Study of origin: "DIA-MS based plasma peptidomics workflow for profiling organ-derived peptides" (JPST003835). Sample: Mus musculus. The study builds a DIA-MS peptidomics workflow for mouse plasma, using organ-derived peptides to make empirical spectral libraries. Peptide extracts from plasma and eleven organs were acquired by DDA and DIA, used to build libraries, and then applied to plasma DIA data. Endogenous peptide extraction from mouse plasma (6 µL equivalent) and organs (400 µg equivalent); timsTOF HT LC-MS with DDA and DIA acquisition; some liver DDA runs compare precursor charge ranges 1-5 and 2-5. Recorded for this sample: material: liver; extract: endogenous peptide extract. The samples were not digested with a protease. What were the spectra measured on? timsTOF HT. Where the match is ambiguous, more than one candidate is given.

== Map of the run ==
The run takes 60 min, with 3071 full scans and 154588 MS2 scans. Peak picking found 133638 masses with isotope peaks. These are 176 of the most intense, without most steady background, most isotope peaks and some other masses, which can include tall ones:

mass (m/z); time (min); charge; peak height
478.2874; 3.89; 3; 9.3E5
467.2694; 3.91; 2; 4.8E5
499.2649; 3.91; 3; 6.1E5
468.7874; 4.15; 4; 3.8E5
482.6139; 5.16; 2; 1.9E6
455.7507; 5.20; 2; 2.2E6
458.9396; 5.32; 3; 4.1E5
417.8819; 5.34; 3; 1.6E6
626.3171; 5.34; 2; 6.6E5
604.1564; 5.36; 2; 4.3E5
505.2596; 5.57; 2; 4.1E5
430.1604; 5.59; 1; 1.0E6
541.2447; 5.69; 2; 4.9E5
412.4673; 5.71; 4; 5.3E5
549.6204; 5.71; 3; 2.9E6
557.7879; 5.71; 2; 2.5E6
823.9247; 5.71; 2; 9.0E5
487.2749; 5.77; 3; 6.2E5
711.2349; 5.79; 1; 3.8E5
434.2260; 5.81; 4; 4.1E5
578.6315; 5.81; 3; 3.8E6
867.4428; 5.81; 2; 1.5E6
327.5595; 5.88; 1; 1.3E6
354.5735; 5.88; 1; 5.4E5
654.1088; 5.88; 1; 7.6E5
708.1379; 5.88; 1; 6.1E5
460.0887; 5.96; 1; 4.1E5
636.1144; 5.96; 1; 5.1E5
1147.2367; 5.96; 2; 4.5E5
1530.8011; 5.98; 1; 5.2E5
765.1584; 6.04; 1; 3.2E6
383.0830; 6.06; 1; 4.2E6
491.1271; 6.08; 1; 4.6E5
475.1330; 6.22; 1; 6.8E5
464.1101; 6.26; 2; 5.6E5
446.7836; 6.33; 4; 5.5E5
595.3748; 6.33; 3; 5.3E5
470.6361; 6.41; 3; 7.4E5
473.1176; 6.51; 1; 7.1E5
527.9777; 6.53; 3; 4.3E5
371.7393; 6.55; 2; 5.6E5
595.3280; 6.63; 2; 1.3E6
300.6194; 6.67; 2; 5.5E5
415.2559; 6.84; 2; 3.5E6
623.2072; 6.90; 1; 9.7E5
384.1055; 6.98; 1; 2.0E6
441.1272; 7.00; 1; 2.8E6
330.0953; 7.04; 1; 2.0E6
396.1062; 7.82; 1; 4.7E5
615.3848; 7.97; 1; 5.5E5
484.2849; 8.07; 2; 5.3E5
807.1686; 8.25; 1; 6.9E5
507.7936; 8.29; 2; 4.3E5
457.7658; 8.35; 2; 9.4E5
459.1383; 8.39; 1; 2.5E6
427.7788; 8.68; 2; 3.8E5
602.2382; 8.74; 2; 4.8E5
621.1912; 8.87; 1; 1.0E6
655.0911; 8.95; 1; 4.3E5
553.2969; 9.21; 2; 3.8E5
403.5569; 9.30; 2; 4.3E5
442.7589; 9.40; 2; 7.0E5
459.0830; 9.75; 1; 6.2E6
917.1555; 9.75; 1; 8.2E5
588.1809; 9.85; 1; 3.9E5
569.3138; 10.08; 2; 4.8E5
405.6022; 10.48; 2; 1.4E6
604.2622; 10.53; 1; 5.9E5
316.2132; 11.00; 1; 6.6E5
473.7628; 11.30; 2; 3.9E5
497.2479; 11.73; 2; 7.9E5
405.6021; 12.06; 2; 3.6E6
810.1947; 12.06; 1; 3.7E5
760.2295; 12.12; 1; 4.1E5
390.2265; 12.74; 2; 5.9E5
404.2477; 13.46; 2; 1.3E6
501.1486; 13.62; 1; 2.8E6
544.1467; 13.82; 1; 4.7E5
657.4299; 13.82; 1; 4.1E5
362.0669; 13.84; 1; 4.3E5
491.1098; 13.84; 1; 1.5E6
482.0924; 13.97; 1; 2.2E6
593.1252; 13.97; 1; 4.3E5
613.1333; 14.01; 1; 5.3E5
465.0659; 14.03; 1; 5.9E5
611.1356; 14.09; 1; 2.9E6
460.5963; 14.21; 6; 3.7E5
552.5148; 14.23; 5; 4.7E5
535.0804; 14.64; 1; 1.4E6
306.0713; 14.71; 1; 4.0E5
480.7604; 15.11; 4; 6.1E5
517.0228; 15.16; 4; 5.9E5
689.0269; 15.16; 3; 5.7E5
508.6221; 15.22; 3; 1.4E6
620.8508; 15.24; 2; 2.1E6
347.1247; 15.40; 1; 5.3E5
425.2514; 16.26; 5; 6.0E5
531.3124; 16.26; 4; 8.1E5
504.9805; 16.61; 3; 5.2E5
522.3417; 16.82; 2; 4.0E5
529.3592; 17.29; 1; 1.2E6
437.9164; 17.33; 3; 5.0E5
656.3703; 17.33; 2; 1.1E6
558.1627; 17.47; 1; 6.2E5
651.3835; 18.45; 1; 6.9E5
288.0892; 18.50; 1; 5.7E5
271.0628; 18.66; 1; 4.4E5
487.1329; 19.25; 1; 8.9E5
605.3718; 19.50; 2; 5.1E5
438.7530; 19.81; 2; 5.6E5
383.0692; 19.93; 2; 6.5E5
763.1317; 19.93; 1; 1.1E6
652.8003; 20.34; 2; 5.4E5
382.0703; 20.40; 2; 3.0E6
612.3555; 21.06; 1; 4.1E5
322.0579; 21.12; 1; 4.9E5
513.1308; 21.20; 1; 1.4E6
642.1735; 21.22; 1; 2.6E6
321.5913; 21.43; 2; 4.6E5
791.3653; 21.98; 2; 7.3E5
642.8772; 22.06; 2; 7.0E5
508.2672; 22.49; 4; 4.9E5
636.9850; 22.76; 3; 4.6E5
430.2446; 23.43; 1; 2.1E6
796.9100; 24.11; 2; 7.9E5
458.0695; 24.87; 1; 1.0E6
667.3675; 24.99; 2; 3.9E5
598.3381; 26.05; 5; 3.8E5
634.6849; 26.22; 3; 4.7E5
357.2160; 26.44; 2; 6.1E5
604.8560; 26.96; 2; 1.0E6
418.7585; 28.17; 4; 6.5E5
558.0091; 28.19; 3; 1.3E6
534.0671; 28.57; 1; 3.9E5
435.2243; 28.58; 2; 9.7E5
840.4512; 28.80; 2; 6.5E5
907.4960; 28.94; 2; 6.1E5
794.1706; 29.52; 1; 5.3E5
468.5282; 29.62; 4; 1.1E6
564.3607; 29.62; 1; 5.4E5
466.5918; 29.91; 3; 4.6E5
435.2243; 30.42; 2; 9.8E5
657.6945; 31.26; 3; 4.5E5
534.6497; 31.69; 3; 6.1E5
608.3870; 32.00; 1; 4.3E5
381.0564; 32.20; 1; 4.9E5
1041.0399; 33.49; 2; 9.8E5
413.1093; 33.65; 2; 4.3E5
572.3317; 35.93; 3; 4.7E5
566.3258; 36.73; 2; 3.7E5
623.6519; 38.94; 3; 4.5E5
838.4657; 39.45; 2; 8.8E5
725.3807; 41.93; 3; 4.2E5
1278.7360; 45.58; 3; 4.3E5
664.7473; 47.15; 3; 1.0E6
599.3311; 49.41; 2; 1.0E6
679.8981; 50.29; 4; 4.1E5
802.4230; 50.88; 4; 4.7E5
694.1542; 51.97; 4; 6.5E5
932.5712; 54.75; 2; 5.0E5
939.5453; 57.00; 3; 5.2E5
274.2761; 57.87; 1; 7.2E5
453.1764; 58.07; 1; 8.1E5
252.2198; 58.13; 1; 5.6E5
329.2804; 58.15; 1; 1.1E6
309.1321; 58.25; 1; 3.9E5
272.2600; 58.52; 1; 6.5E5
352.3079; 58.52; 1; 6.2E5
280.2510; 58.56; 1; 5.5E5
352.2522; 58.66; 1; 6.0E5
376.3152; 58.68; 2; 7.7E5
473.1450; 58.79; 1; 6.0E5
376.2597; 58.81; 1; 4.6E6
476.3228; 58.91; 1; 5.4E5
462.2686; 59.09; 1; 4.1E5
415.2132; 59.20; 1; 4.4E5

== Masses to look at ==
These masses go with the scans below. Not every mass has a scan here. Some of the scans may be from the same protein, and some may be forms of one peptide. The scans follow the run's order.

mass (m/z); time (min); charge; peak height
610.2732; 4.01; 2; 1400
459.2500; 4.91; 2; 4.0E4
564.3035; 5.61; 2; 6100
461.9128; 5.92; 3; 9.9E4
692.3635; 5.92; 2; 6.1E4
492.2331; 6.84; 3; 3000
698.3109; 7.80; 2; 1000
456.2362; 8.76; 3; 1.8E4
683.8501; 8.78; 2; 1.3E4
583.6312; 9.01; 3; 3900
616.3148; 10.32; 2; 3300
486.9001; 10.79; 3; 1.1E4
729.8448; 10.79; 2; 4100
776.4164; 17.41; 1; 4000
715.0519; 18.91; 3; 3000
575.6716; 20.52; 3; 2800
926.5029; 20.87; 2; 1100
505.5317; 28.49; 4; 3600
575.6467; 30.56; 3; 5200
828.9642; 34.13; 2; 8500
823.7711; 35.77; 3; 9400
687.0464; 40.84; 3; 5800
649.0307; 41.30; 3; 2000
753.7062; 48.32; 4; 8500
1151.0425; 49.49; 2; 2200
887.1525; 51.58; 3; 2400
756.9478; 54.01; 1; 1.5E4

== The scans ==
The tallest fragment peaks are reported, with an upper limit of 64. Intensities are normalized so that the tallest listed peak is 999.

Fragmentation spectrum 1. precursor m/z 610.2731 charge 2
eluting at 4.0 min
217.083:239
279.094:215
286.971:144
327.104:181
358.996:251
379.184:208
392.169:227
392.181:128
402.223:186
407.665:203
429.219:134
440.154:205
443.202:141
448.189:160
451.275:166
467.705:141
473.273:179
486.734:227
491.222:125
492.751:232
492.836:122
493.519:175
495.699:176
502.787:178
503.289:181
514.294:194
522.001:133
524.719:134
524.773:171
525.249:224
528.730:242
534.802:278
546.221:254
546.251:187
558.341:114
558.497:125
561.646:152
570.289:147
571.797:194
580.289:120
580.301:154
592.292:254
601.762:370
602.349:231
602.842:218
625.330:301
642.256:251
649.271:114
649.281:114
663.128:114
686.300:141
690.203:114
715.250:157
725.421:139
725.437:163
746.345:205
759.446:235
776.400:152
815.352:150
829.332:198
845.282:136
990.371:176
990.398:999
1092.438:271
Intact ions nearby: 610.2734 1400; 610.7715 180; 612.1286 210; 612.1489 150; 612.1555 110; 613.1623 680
Fragment matches:
  649.271 y5
  990.398 y8
  495.699 y8++
  546.221 y9++
  686.300 b6
  815.352 b7
  601.762 parent-NH3++
Peptide call: KTPEDDEEEK
P(correct): 99%
Also possible: -

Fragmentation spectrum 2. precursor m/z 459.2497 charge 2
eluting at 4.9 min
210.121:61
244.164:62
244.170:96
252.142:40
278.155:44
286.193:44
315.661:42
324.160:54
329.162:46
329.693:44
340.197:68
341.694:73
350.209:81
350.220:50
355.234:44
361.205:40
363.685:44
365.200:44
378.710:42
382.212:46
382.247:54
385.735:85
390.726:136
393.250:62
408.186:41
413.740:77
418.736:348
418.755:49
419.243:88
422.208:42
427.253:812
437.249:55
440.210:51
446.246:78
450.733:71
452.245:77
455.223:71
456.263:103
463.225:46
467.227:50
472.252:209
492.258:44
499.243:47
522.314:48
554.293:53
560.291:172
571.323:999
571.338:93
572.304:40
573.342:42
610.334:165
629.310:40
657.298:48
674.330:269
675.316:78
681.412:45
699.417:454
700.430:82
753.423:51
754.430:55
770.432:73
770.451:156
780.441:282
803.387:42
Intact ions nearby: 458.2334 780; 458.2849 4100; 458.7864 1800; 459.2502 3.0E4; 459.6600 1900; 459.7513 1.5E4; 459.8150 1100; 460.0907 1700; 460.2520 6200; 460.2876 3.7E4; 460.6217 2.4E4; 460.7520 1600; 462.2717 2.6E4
Fragment matches:
  244.164 y2
  472.252 y4
  571.323 y5
  699.417 y6
  350.209 y6++
  770.451 y7
  385.735 y7++
  446.246 b4
  560.291 b5
  674.330 b6
  340.197 y3-H2O
  455.223 y4-NH3
  554.293 y5-NH3
  341.694 y6-NH3++
  753.423 y7-NH3
  329.162 b3-H2O
  382.247 b4-CH4SO
  610.334 b6-CH4SO
  657.298 b6-NH3
  427.253 parent-CH4SO++
  450.733 parent-NH3++
Peptide call: M[+15.9949]AKVNNPK
P(correct): 99%
Also possible: -

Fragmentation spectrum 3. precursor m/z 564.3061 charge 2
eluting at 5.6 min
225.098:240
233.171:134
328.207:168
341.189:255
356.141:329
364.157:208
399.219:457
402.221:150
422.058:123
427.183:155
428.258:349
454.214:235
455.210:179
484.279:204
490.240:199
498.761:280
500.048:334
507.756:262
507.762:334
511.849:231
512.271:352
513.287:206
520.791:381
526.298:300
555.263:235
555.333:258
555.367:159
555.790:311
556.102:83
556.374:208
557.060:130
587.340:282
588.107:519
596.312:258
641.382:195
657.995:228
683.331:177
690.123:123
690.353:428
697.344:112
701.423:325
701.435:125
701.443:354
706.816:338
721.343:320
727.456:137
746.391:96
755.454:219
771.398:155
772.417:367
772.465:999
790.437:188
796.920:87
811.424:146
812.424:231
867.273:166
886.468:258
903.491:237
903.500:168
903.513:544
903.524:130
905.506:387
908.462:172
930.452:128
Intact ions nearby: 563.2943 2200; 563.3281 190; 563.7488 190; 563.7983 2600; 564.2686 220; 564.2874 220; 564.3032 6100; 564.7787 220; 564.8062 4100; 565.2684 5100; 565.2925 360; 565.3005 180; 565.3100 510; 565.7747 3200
Fragment matches:
  701.435 y7
  772.465 y8
  903.513 y9
  520.791 y10++
  225.098 b2
  356.141 b3
  427.183 b4
  683.331 b7
  811.424 b8
  498.761 b10++
  428.258 y4-NH3
  755.454 y8-NH3
  886.468 y9-NH3
  512.271 y10-NH3++
  490.240 b10-NH3++
  555.790 parent-NH3++
  402.221 internal MAAK
Peptide call: SHMAAKGKANL
P(correct): 99%
Also possible: -

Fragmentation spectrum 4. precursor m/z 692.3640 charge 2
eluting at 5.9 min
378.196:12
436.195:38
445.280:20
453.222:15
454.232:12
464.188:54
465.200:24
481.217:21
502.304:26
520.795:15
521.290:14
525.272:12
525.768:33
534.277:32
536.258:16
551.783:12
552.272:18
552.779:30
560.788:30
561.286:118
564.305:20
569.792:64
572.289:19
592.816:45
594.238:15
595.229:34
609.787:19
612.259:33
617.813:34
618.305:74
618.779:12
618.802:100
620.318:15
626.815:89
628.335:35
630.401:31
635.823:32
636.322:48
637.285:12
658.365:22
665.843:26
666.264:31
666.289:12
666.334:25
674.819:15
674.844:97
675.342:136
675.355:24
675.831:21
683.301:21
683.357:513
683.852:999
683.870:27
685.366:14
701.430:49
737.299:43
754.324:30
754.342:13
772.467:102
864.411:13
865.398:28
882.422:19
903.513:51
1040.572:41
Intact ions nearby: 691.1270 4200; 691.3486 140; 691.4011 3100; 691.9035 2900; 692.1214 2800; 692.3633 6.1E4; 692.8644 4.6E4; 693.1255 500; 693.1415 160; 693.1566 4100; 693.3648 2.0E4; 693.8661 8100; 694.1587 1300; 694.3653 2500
Relative to scan 3, the neutral mass is about 256.12 Da heavier. Shared peaks include that scan's y7, y8, y9 and y10++. Shifted by that mass, divided by the ion's charge: scan 3's b2 to 481.217 (b5 here), b3 to 612.259 (b6 here), b4 to 683.301 (b7 here), b10++ to 626.815 (b13++ here).
Fragment matches:
  445.280 y4
  502.304 y5
  630.401 y6
  701.430 y7
  772.467 y8
  903.513 y9
  1040.572 y10
  520.795 y10++
  564.305 y11++
  592.816 y12++
  628.335 y13++
  481.217 b5
  612.259 b6
  683.301 b7
  754.324 b8
  882.422 b9
  534.277 b11++
  569.792 b12++
  626.815 b13++
  464.188 b5-NH3
  594.238 b6-H2O
  595.229 b6-NH3
  666.264 b7-NH3
  737.299 b8-NH3
  864.411 b9-H2O
  865.398 b9-NH3
  525.272 b11-H2O++
  525.768 b11-NH3++
  560.788 b12-H2O++
  561.286 b12-NH3++
  617.813 b13-H2O++
  618.305 b13-NH3++
  453.222 a5
  683.357 parent-H2O++
  683.852 parent-NH3++
  618.802 b13-NH3++ isotope
Peptide call: QAGSHMAAKGKANL
P(correct): 99%
Also possible: -

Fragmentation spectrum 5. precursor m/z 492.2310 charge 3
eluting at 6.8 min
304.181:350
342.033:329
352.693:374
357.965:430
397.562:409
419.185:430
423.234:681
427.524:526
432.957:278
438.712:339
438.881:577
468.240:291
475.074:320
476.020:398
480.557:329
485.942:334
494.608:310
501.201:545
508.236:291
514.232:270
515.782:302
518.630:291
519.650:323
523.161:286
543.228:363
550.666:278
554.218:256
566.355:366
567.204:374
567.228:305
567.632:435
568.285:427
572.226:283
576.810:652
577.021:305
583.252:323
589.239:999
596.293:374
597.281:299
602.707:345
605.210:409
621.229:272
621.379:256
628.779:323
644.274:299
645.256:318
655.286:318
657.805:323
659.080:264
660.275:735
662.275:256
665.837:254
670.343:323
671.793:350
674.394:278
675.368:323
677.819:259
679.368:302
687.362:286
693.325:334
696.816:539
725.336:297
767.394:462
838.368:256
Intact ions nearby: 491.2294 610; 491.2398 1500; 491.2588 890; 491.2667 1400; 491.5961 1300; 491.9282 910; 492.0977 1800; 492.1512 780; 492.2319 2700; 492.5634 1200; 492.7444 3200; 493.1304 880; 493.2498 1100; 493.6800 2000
Fragment matches:
  589.239 y6
  660.275 y7
  423.234 b4
  568.285 b5-H2O
Peptide call: AIHTYTQAGSHM[+15.9949]AA
P(correct): 90%
Also possible: -

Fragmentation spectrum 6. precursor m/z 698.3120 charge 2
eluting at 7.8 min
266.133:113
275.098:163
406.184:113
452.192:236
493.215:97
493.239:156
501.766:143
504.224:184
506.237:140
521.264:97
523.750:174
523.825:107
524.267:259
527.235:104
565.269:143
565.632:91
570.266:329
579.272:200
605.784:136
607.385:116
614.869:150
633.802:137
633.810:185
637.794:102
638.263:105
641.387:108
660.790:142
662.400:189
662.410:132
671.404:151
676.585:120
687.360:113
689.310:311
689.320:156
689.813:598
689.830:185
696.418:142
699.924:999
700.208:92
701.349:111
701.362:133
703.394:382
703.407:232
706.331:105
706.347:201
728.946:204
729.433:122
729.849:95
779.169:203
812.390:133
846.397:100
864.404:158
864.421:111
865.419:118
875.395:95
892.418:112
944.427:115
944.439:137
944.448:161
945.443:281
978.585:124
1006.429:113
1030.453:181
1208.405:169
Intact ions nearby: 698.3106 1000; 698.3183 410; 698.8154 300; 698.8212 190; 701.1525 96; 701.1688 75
Fragment matches:
  504.224 y4
  944.439 y8
  633.802 y11++
  452.192 b4
  892.418 b8
  579.272 b10++
  660.790 b11++
  638.263 b6-H2O
  875.395 b8-NH3
  506.237 b9-H2O++
  570.266 b10-H2O++
  864.421 a8
  689.310 parent-H2O++
  689.813 parent-NH3++
  521.264 internal FHVH
  865.419 a8 isotope
Peptide call: EGQHGFHVHQYG
P(correct): 90%
Also possible: -

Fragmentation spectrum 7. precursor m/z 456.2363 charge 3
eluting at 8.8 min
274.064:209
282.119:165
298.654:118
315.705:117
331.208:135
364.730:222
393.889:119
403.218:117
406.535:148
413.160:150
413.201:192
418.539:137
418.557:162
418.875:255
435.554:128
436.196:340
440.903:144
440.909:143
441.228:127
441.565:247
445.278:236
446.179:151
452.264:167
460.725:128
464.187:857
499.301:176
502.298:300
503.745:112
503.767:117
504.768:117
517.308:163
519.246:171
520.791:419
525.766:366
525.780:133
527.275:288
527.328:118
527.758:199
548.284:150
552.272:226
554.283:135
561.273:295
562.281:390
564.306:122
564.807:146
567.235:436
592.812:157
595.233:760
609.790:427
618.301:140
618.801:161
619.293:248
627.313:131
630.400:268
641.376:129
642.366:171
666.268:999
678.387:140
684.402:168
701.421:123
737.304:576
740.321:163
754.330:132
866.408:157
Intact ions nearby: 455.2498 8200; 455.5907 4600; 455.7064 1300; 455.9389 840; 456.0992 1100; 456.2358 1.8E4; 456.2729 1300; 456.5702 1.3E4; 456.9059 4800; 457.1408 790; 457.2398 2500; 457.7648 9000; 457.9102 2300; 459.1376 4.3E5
Against scan 4, this peptide measures about 17.03 Da lighter. Shared peaks include that scan's y4, y5, y6, y7, y10++, y11++ and y12++. Moved by the same mass, divided by the ion's charge: that scan's b5 to 464.187, b6 to 595.233, b7 to 666.268, b8 to 737.304, b11++ to 525.766.
Fragment matches:
  445.278 y4
  502.298 y5
  630.400 y6
  315.705 y6++
  701.421 y7
  452.264 y9++
  520.791 y10++
  564.306 y11++
  592.812 y12++
  464.187 b5
  595.233 b6
  666.268 b7
  737.304 b8
  525.766 b11++
  561.273 b12++
  618.301 b13++
  684.402 y7-NH3
  446.179 b5-H2O
  552.272 b12-H2O++
  609.790 b13-NH3++
  436.196 a5
  567.235 a6
  282.119 internal GSH
  413.160 internal GSHM
  564.807 y11++ isotope
  618.801 b13++ isotope
Peptide call: [-17.0265]-QAGSHMAAKGKANL
P(correct): 99%
Also possible: -

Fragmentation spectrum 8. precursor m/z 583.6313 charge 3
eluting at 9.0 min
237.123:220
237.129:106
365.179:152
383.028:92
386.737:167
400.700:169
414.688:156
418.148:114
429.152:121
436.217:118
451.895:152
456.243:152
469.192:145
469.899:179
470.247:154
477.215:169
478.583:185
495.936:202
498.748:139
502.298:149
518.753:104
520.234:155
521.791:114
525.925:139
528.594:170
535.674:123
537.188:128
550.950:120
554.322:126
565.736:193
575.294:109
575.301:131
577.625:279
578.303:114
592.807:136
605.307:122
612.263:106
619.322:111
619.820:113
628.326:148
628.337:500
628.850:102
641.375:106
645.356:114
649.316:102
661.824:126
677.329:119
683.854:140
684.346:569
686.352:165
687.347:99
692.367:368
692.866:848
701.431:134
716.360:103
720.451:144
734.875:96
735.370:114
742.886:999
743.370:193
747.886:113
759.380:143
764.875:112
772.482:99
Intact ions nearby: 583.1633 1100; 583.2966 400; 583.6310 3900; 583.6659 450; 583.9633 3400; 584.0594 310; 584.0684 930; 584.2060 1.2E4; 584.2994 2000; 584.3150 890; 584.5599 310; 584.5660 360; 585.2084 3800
Relative to scan 4, this peptide measures about 365.16 Da heavier. Shared peaks include that scan's y5, y7, y8, y12++ and y13++.
Fragment matches:
  502.298 y5
  701.431 y7
  772.482 y8
  386.737 y8++
  592.807 y12++
  628.337 y13++
  692.367 y14++
  742.886 y15++
  619.322 y13-H2O++
  619.820 y13-NH3++
  683.854 y14-NH3++
  414.688 b8-H2O++
  743.370 b15-H2O++
  237.123 a2
  577.625 parent-H2O+++
Peptide call: TYTQAGSHMAAKGKANL
P(correct): 90%
Also possible: -

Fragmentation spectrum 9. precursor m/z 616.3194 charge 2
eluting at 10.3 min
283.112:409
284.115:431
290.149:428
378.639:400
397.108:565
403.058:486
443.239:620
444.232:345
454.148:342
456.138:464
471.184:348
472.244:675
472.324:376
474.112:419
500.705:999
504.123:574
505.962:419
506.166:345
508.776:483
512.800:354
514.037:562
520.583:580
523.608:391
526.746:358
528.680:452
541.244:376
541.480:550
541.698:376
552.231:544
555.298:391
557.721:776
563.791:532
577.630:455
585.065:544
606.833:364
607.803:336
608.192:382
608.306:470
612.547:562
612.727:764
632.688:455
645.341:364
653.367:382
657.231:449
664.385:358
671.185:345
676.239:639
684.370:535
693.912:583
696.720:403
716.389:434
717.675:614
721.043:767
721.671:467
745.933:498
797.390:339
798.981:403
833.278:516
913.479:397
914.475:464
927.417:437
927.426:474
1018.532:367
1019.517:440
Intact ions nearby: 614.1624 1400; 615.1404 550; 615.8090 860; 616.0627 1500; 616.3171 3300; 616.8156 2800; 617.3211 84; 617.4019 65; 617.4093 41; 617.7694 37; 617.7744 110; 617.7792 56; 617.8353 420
Fragment matches:
  1018.532 y11
  913.479 b10
  563.791 b12++
  472.244 y5-NH3
  607.803 parent-NH3++
  608.306 parent-NH3++ isotope
Peptide call: NVTAGKDGVANVS
P(correct): 90%
Also possible: -

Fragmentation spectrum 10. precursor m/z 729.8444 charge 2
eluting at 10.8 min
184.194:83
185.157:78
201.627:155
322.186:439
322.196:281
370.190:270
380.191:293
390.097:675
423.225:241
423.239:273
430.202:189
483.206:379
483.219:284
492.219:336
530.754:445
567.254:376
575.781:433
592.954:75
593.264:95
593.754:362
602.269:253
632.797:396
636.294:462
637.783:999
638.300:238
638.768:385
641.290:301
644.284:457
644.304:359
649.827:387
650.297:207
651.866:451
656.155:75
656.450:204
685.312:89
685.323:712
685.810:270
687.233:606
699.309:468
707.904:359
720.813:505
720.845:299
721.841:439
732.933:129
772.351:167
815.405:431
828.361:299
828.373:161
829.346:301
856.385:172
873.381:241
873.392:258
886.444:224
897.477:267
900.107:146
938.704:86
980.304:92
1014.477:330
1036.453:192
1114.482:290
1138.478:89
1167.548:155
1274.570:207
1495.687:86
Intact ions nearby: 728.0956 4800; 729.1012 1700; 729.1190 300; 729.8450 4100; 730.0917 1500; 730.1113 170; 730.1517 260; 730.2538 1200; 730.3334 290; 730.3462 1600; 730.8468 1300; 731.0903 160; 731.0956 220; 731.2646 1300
Fragment matches:
  644.284 y7
  772.351 y8
  873.392 y9
  1036.453 y10
  1274.570 y12
  637.783 y12++
  322.186 b3
  423.239 b4
  815.405 b7
  886.444 b8
  1167.548 b11
  685.323 b13++
  685.810 y13-NH3++
  641.290 b12-NH3++
  720.845 parent-H2O++
Peptide call: AIHTYTQAGSHMAA
P(correct): 99%
Also possible: -

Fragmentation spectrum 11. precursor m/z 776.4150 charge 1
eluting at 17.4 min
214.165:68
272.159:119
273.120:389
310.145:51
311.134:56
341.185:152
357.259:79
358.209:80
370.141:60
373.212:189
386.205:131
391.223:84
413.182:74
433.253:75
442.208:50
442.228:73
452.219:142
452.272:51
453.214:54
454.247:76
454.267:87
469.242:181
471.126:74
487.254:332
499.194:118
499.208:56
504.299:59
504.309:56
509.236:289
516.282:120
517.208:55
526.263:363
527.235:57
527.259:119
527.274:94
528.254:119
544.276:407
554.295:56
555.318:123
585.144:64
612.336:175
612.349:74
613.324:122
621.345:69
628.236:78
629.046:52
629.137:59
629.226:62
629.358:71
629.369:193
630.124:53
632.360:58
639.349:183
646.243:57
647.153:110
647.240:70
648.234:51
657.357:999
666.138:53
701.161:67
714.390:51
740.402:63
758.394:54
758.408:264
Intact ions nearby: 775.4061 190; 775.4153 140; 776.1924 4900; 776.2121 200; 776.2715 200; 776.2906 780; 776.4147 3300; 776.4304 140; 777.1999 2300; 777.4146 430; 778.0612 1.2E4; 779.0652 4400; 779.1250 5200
Fragment matches:
  391.223 y4
  504.299 y5
  632.360 y6
  273.120 b3
  386.205 b4
  487.254 b5
  544.276 b6
  657.357 b7
  272.159 y3-H2O
  373.212 y4-H2O
  469.242 b5-H2O
  526.263 b6-H2O
  639.349 b7-H2O
  358.209 a4
  516.282 a6
  758.408 parent-H2O
Peptide call: SGQITGLT
P(correct): 95%
Also possible: -

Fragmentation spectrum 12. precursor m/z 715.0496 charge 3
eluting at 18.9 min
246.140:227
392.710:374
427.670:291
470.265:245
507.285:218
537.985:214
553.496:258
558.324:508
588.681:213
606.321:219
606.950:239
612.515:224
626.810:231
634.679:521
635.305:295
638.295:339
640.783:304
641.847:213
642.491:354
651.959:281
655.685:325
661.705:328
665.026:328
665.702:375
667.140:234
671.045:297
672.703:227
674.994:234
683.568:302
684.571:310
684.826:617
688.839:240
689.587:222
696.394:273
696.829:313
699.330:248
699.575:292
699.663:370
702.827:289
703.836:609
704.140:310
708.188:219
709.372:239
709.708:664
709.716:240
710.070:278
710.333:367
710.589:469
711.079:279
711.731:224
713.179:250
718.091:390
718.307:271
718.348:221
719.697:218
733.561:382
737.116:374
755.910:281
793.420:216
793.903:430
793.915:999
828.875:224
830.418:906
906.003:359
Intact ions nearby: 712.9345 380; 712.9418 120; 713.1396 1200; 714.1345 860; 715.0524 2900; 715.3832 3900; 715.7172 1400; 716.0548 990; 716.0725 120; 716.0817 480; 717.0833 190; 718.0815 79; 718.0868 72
Fragment matches:
  558.324 y5
  830.418 y15++
  507.285 b9++
  793.420 b14++
  696.394 b6-NH3
  606.321 b11-NH3++
  709.372 parent-NH3+++
Peptide call: [+42.0106]-SLKIQTSNVTNKNDPKSIN
P(correct): 60%
Also possible: -

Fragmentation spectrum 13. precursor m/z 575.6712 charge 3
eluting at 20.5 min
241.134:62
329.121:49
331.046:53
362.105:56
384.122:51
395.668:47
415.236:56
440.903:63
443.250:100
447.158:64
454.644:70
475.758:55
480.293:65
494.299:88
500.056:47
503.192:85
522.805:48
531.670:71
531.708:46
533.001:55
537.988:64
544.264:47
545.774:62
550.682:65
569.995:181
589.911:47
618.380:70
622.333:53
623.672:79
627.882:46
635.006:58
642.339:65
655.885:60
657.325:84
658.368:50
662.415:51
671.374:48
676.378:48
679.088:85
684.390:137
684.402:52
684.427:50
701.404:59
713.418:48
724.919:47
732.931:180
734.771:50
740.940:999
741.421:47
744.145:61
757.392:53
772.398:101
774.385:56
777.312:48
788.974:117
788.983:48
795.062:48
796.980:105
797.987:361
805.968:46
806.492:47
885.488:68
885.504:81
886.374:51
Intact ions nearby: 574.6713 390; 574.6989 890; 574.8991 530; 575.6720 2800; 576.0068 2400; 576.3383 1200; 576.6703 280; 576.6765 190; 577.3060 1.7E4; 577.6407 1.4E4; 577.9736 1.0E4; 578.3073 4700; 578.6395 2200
Fragment matches:
  415.236 y4
  658.368 y6
  772.398 y7
  885.488 y8
  443.250 y8++
  684.402 y12++
  740.940 y13++
  494.299 y13+++
  655.885 b11++
  732.931 b13++
  796.980 b14++
  788.974 y14-NH3++
  569.995 parent-NH3+++
Peptide call: MIIQRVVLNSRPGKN
P(correct): 99%
Also possible: -

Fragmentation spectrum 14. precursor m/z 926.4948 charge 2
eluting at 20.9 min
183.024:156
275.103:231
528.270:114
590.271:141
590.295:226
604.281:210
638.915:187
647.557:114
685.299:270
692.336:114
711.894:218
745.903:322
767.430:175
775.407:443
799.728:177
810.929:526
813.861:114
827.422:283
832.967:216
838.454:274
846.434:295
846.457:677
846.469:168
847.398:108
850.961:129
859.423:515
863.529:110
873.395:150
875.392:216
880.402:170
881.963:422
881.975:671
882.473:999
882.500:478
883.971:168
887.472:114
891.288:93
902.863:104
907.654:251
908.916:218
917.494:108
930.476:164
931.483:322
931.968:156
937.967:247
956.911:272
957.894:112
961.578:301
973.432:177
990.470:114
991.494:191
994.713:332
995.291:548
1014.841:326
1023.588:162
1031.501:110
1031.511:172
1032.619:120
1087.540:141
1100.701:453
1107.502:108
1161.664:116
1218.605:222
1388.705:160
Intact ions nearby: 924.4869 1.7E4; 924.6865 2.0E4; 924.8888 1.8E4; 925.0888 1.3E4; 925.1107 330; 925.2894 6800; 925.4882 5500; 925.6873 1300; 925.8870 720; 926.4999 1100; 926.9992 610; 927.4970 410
Fragment matches:
  590.271 y7
  990.470 y11
  1218.605 y13
  1388.705 y15
  827.422 y17++
  961.578 b9
  1032.619 b10
  1161.664 b11
  775.407 b15++
  810.929 b16++
  846.457 b17++
  881.975 b18++
  873.395 y10-H2O
  917.494 parent-H2O++
  882.473 b18++ isotope
Peptide call: VVHKAVLDVAETGTEAAAA
P(correct): 99%
Also possible: -

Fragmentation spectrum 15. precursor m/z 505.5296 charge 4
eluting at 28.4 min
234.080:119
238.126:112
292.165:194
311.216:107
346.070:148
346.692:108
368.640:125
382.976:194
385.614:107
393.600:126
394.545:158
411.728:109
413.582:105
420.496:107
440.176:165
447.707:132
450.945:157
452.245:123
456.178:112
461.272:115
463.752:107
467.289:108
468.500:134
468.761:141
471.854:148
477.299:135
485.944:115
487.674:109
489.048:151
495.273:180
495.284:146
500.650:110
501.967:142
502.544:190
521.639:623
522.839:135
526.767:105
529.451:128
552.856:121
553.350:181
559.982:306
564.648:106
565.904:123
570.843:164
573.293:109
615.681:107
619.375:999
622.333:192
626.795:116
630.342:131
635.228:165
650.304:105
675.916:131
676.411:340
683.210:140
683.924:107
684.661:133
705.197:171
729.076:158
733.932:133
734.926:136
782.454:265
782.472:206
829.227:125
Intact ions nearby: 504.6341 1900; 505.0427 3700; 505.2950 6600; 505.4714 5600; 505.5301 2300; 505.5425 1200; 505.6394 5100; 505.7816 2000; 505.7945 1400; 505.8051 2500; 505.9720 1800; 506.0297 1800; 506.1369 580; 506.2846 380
Fragment matches:
  461.272 y4
  570.843 y9++
  619.375 y10++
  675.916 y11++
  450.945 y11+++
  521.639 y13+++
  559.982 y14+++
  440.176 b4-NH3
Peptide call: NNLDPDLPYKFLKAKKD
P(correct): 90%
Also possible: -

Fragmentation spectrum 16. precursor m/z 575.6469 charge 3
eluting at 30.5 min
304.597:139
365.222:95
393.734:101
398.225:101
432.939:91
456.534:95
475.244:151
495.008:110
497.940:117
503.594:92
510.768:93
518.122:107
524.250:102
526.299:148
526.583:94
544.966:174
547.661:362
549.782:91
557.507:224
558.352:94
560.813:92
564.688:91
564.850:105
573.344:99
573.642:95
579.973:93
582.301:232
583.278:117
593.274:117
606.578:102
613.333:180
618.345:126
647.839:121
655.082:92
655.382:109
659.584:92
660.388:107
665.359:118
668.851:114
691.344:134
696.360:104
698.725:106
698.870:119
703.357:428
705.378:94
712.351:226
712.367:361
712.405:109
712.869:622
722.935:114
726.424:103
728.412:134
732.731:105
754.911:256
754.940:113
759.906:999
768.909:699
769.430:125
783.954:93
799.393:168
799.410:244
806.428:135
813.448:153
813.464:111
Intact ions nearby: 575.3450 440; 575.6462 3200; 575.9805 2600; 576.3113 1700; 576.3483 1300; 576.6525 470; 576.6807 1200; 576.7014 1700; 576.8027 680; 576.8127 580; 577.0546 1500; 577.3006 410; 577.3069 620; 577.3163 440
Fragment matches:
  526.299 y5
  712.367 y7
  799.393 y8
  806.428 y15++
  613.333 b5
  726.424 b6
  813.448 b7
  668.851 b12++
  768.909 b14++
  398.225 b7-H2O++
  703.357 b13-H2O++
  759.906 b14-H2O++
Peptide call: IEDRVISLSGEHSIIG
P(correct): 99%
Also possible: -

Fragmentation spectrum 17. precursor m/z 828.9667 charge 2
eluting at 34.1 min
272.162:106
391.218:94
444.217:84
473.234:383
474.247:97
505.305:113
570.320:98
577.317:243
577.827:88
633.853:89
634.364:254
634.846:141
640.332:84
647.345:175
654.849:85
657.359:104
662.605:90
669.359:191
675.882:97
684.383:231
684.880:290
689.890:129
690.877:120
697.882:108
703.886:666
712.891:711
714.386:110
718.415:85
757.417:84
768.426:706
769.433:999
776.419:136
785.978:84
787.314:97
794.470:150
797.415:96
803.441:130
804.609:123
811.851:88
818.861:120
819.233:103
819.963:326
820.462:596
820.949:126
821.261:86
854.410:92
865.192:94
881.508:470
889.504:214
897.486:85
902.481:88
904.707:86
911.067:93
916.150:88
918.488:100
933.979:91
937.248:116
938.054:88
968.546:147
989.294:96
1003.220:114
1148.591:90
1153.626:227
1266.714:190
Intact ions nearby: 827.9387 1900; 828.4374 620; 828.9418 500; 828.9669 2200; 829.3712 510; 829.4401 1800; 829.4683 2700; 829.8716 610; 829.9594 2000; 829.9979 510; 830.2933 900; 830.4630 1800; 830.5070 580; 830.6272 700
Compared with scan 11, this peptide measures about 880.51 Da heavier. Shared peaks include scan 11's y4. Moved by the same mass: scan 11's b3 to 1153.626 (b12 here), b4 to 1266.714 (b13 here).
Fragment matches:
  391.218 y4
  776.419 y8
  889.504 y9
  473.234 b5
  669.359 b7
  768.426 b8
  881.508 b9
  968.546 b10
  1153.626 b12
  577.317 b12++
  1266.714 b13
  633.853 b13++
  684.383 b14++
  712.891 b15++
  769.433 b16++
  272.162 y3-H2O
  703.886 b15-H2O++
  819.963 parent-H2O++
  820.462 parent-NH3++
  684.880 b14++ isotope
Peptide call: KASGEPVVLSGQITGLT
P(correct): 99%
Also possible: -

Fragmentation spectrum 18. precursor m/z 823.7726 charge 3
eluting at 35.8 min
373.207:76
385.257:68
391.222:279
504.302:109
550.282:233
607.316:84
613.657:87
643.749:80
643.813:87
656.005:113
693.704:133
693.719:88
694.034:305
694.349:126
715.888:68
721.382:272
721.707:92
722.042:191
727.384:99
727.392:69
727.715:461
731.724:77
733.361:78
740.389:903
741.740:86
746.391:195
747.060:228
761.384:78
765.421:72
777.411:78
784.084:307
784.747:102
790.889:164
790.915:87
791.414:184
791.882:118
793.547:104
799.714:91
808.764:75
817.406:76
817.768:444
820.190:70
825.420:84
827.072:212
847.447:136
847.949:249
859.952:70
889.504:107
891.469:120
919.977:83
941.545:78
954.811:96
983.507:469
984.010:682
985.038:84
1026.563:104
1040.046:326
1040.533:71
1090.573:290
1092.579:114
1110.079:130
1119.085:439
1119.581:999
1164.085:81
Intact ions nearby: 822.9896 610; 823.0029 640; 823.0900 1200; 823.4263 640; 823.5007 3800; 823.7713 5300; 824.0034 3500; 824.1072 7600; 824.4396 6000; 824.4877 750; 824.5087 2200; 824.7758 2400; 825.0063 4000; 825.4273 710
Relative to scan 17, this peptide measures about 812.38 Da heavier. Shared peaks include scan 17's y4 and y9. Moved by the same mass, divided by the ion's charge: scan 17's b12++ to 983.507 (b19++ here), b13++ to 1040.046 (b20++ here), b14++ to 1090.573 (b21++ here), b15++ to 1119.085 (b22++ here).
Fragment matches:
  391.222 y4
  504.302 y5
  889.504 y9
  550.282 b10++
  790.915 b15++
  847.447 b16++
  983.507 b19++
  1040.046 b20++
  1090.573 b21++
  1119.085 b22++
  373.207 y4-H2O
  1110.079 b22-H2O++
  817.768 parent-H2O+++
  847.949 b16++ isotope
  984.010 b19++ isotope
  1119.581 b22++ isotope
Peptide call: GTIHFEQKASGEPVVLSGQITGLT
P(correct): 90%
Also possible: -

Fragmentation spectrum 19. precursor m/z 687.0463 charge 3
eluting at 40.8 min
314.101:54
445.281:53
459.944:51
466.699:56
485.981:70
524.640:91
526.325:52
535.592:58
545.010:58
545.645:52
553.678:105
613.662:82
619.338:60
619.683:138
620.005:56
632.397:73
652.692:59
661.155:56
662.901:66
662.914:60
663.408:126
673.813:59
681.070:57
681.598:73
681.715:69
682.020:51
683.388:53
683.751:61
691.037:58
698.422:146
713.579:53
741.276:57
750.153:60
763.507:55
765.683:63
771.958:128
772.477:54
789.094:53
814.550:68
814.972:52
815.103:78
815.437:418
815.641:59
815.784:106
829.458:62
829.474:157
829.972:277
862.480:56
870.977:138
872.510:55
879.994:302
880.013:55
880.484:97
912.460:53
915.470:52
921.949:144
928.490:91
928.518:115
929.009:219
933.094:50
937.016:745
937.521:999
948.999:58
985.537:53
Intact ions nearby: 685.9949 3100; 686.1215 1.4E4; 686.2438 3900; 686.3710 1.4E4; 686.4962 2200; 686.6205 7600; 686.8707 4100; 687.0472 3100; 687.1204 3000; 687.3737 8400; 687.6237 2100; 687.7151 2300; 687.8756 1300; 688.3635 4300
Fragment matches:
  445.281 y4
  814.550 y7
  662.901 y11++
  698.422 y12++
  771.958 y13++
  829.474 y14++
  879.994 y15++
  937.016 y16++
  870.977 y15-H2O++
  928.490 y16-NH3++
  829.972 y14++ isotope
  937.521 y16++ isotope
Peptide call: SVNTDFAFSLYKKLALKN
P(correct): 90%
Also possible: -

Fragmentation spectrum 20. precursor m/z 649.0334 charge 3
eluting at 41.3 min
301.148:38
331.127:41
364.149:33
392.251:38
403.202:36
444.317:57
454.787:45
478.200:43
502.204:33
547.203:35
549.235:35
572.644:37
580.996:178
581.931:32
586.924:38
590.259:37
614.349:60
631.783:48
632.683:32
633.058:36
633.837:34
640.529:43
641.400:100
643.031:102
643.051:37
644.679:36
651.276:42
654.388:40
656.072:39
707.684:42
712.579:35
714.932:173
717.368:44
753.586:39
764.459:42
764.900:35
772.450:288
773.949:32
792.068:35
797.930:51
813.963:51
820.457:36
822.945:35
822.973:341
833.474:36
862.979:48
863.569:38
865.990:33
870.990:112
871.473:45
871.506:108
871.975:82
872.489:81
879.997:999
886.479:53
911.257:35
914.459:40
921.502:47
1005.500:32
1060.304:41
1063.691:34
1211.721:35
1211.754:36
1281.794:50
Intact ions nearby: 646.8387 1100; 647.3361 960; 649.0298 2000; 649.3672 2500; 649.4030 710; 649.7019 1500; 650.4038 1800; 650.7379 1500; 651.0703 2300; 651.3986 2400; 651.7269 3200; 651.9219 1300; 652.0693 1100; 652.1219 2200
Against scan 19, this peptide measures about 114.04 Da lighter. Moved by the same mass, divided by the ion's charge: scan 19's y12++ to 641.400 (y11++ here), y13++ to 714.932 (y12++ here), y14++ to 772.450 (y13++ here), y15++ to 822.973 (y14++ here), y16++ to 879.997 (y15++ here).
Fragment matches:
  444.317 y4
  863.569 y7
  1063.691 y9
  1281.794 y11
  641.400 y11++
  714.932 y12++
  772.450 y13++
  822.973 y14++
  879.997 y15++
  301.148 b3
  813.963 y14-H2O++
  870.990 y15-H2O++
  871.473 y15-NH3++
  643.031 parent-H2O+++
  331.127 internal NTD
  364.149 internal TDF
  871.975 y15-NH3++ isotope
Peptide call: SVNTDFAFSLYKKLALK
P(correct): 99%
Also possible: -

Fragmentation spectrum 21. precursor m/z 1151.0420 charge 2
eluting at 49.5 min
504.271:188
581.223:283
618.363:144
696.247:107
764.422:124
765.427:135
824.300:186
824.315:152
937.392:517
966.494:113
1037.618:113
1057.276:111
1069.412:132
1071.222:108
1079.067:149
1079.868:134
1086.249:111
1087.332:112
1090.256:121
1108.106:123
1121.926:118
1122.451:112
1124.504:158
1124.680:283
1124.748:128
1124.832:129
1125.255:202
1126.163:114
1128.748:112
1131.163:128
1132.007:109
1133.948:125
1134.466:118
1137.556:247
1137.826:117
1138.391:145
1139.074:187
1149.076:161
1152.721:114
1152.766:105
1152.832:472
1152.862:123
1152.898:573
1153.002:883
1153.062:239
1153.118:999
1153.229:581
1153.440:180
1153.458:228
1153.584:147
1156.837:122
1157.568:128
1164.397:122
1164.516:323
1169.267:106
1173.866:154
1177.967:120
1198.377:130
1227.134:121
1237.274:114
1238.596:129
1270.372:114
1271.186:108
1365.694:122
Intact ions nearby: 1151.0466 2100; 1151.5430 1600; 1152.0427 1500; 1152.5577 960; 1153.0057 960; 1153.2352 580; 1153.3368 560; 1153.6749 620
Fragment matches:
  504.271 y4
  764.422 y6
  966.494 y8
  1137.556 y10
  581.223 b5
  696.247 b6
  824.300 b7
  937.392 b8
  1164.516 b10
Peptide call: [-17.0265]-QPEDQDQINIGNAMFIEKDL
P(correct): 90%
Also possible: -

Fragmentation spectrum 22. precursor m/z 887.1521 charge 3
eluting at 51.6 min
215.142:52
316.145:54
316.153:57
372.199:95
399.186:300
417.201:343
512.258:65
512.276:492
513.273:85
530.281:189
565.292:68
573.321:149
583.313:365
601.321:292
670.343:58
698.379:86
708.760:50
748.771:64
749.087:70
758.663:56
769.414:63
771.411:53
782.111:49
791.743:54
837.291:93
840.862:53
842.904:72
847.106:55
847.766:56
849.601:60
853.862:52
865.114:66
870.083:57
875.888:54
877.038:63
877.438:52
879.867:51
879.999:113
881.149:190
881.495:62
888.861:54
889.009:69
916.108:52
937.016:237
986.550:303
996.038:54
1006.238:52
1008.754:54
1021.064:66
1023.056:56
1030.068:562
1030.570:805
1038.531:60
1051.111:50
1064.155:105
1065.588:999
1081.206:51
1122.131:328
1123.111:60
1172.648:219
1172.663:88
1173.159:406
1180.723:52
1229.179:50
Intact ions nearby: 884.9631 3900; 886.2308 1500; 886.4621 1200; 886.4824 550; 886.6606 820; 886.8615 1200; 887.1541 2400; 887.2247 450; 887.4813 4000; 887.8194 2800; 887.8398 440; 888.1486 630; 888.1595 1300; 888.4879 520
Fragment matches:
  879.999 y15++
  937.016 y16++
  986.550 y17++
  1030.068 y18++
  1065.588 y19++
  1122.131 y20++
  1172.648 y21++
  1229.179 y22++
  316.153 b3
  417.201 b4
  530.281 b5
  601.321 b6
  1021.064 y18-H2O++
  399.186 b4-H2O
  512.276 b5-H2O
  583.313 b6-H2O
  670.343 b7-H2O
  769.414 b8-H2O
  881.149 parent-H2O+++
  215.142 internal LT
  1030.570 y18++ isotope
  1173.159 y21++ isotope
Peptide call: DSLTLASVNTDFAFSLYKKLALKN
P(correct): 90%
Also possible: -

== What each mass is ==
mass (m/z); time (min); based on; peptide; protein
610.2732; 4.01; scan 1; KTPEDDEEEK; Spg7
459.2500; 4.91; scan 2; M[+15.9949]AKVNNPK; Serpina3k
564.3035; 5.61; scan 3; SHMAAKGKANL; Cat
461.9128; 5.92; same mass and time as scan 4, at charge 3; QAGSHMAAKGKANL; Cat
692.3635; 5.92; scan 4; QAGSHMAAKGKANL; Cat
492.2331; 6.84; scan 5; AIHTYTQAGSHM[+15.9949]AA; Cat
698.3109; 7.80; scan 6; EGQHGFHVHQYG; Sod1
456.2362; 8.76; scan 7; [-17.0265]-QAGSHMAAKGKANL; Cat
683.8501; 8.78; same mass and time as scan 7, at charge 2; [-17.0265]-QAGSHMAAKGKANL; Cat
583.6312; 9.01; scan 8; TYTQAGSHMAAKGKANL; Cat
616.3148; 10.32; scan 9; NVTAGKDGVANVS; Sod1
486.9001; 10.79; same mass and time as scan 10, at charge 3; AIHTYTQAGSHMAA; Cat
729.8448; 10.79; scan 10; AIHTYTQAGSHMAA; Cat
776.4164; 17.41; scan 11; SGQITGLT; Sod1
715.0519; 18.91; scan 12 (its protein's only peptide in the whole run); [+42.0106]-SLKIQTSNVTNKNDPKSIN (uncertain); Raly, if the peptide is right (rests on one peptide)
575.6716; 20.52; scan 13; MIIQRVVLNSRPGKN; Ptgr2
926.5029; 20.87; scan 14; VVHKAVLDVAETGTEAAAA; Serpina3k (or a close relative)
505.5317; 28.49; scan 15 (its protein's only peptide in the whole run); NNLDPDLPYKFLKAKKD; Dhrs7 (rests on one peptide)
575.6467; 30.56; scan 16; IEDRVISLSGEHSIIG; Sod1
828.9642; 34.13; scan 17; KASGEPVVLSGQITGLT; Sod1
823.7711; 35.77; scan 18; GTIHFEQKASGEPVVLSGQITGLT; Sod1
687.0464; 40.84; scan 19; SVNTDFAFSLYKKLALKN; Serpina3k
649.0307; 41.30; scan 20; SVNTDFAFSLYKKLALK; Serpina3k
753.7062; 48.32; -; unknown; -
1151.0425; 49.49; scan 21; [-17.0265]-QPEDQDQINIGNAMFIEKDL; Serpina3k (or a close relative)
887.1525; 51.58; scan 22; DSLTLASVNTDFAFSLYKKLALKN; Serpina3k
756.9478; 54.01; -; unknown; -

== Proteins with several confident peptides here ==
- Scans 2, 14, 19, 20, 21 and 22: 6 peptides of Serine protease inhibitor A3K (Serpina3k, P07759). These scans cover residues 44-67, 127-146, 357-375 and 411-418 of its 418 residues. 2 of the peptides could also come from a close relative.
- Scans 3, 4, 5, 7, 8 and 10: 4 peptides of Catalase (Cat, P24270). These scans cover residues 508-527 of its 527 residues.
- Scans 6, 9, 11, 16, 17 and 18: 6 peptides of Superoxide dismutase [Cu-Zn] (Sod1, P08228). These scans cover residues 17-52 and 87-115 of its 154 residues.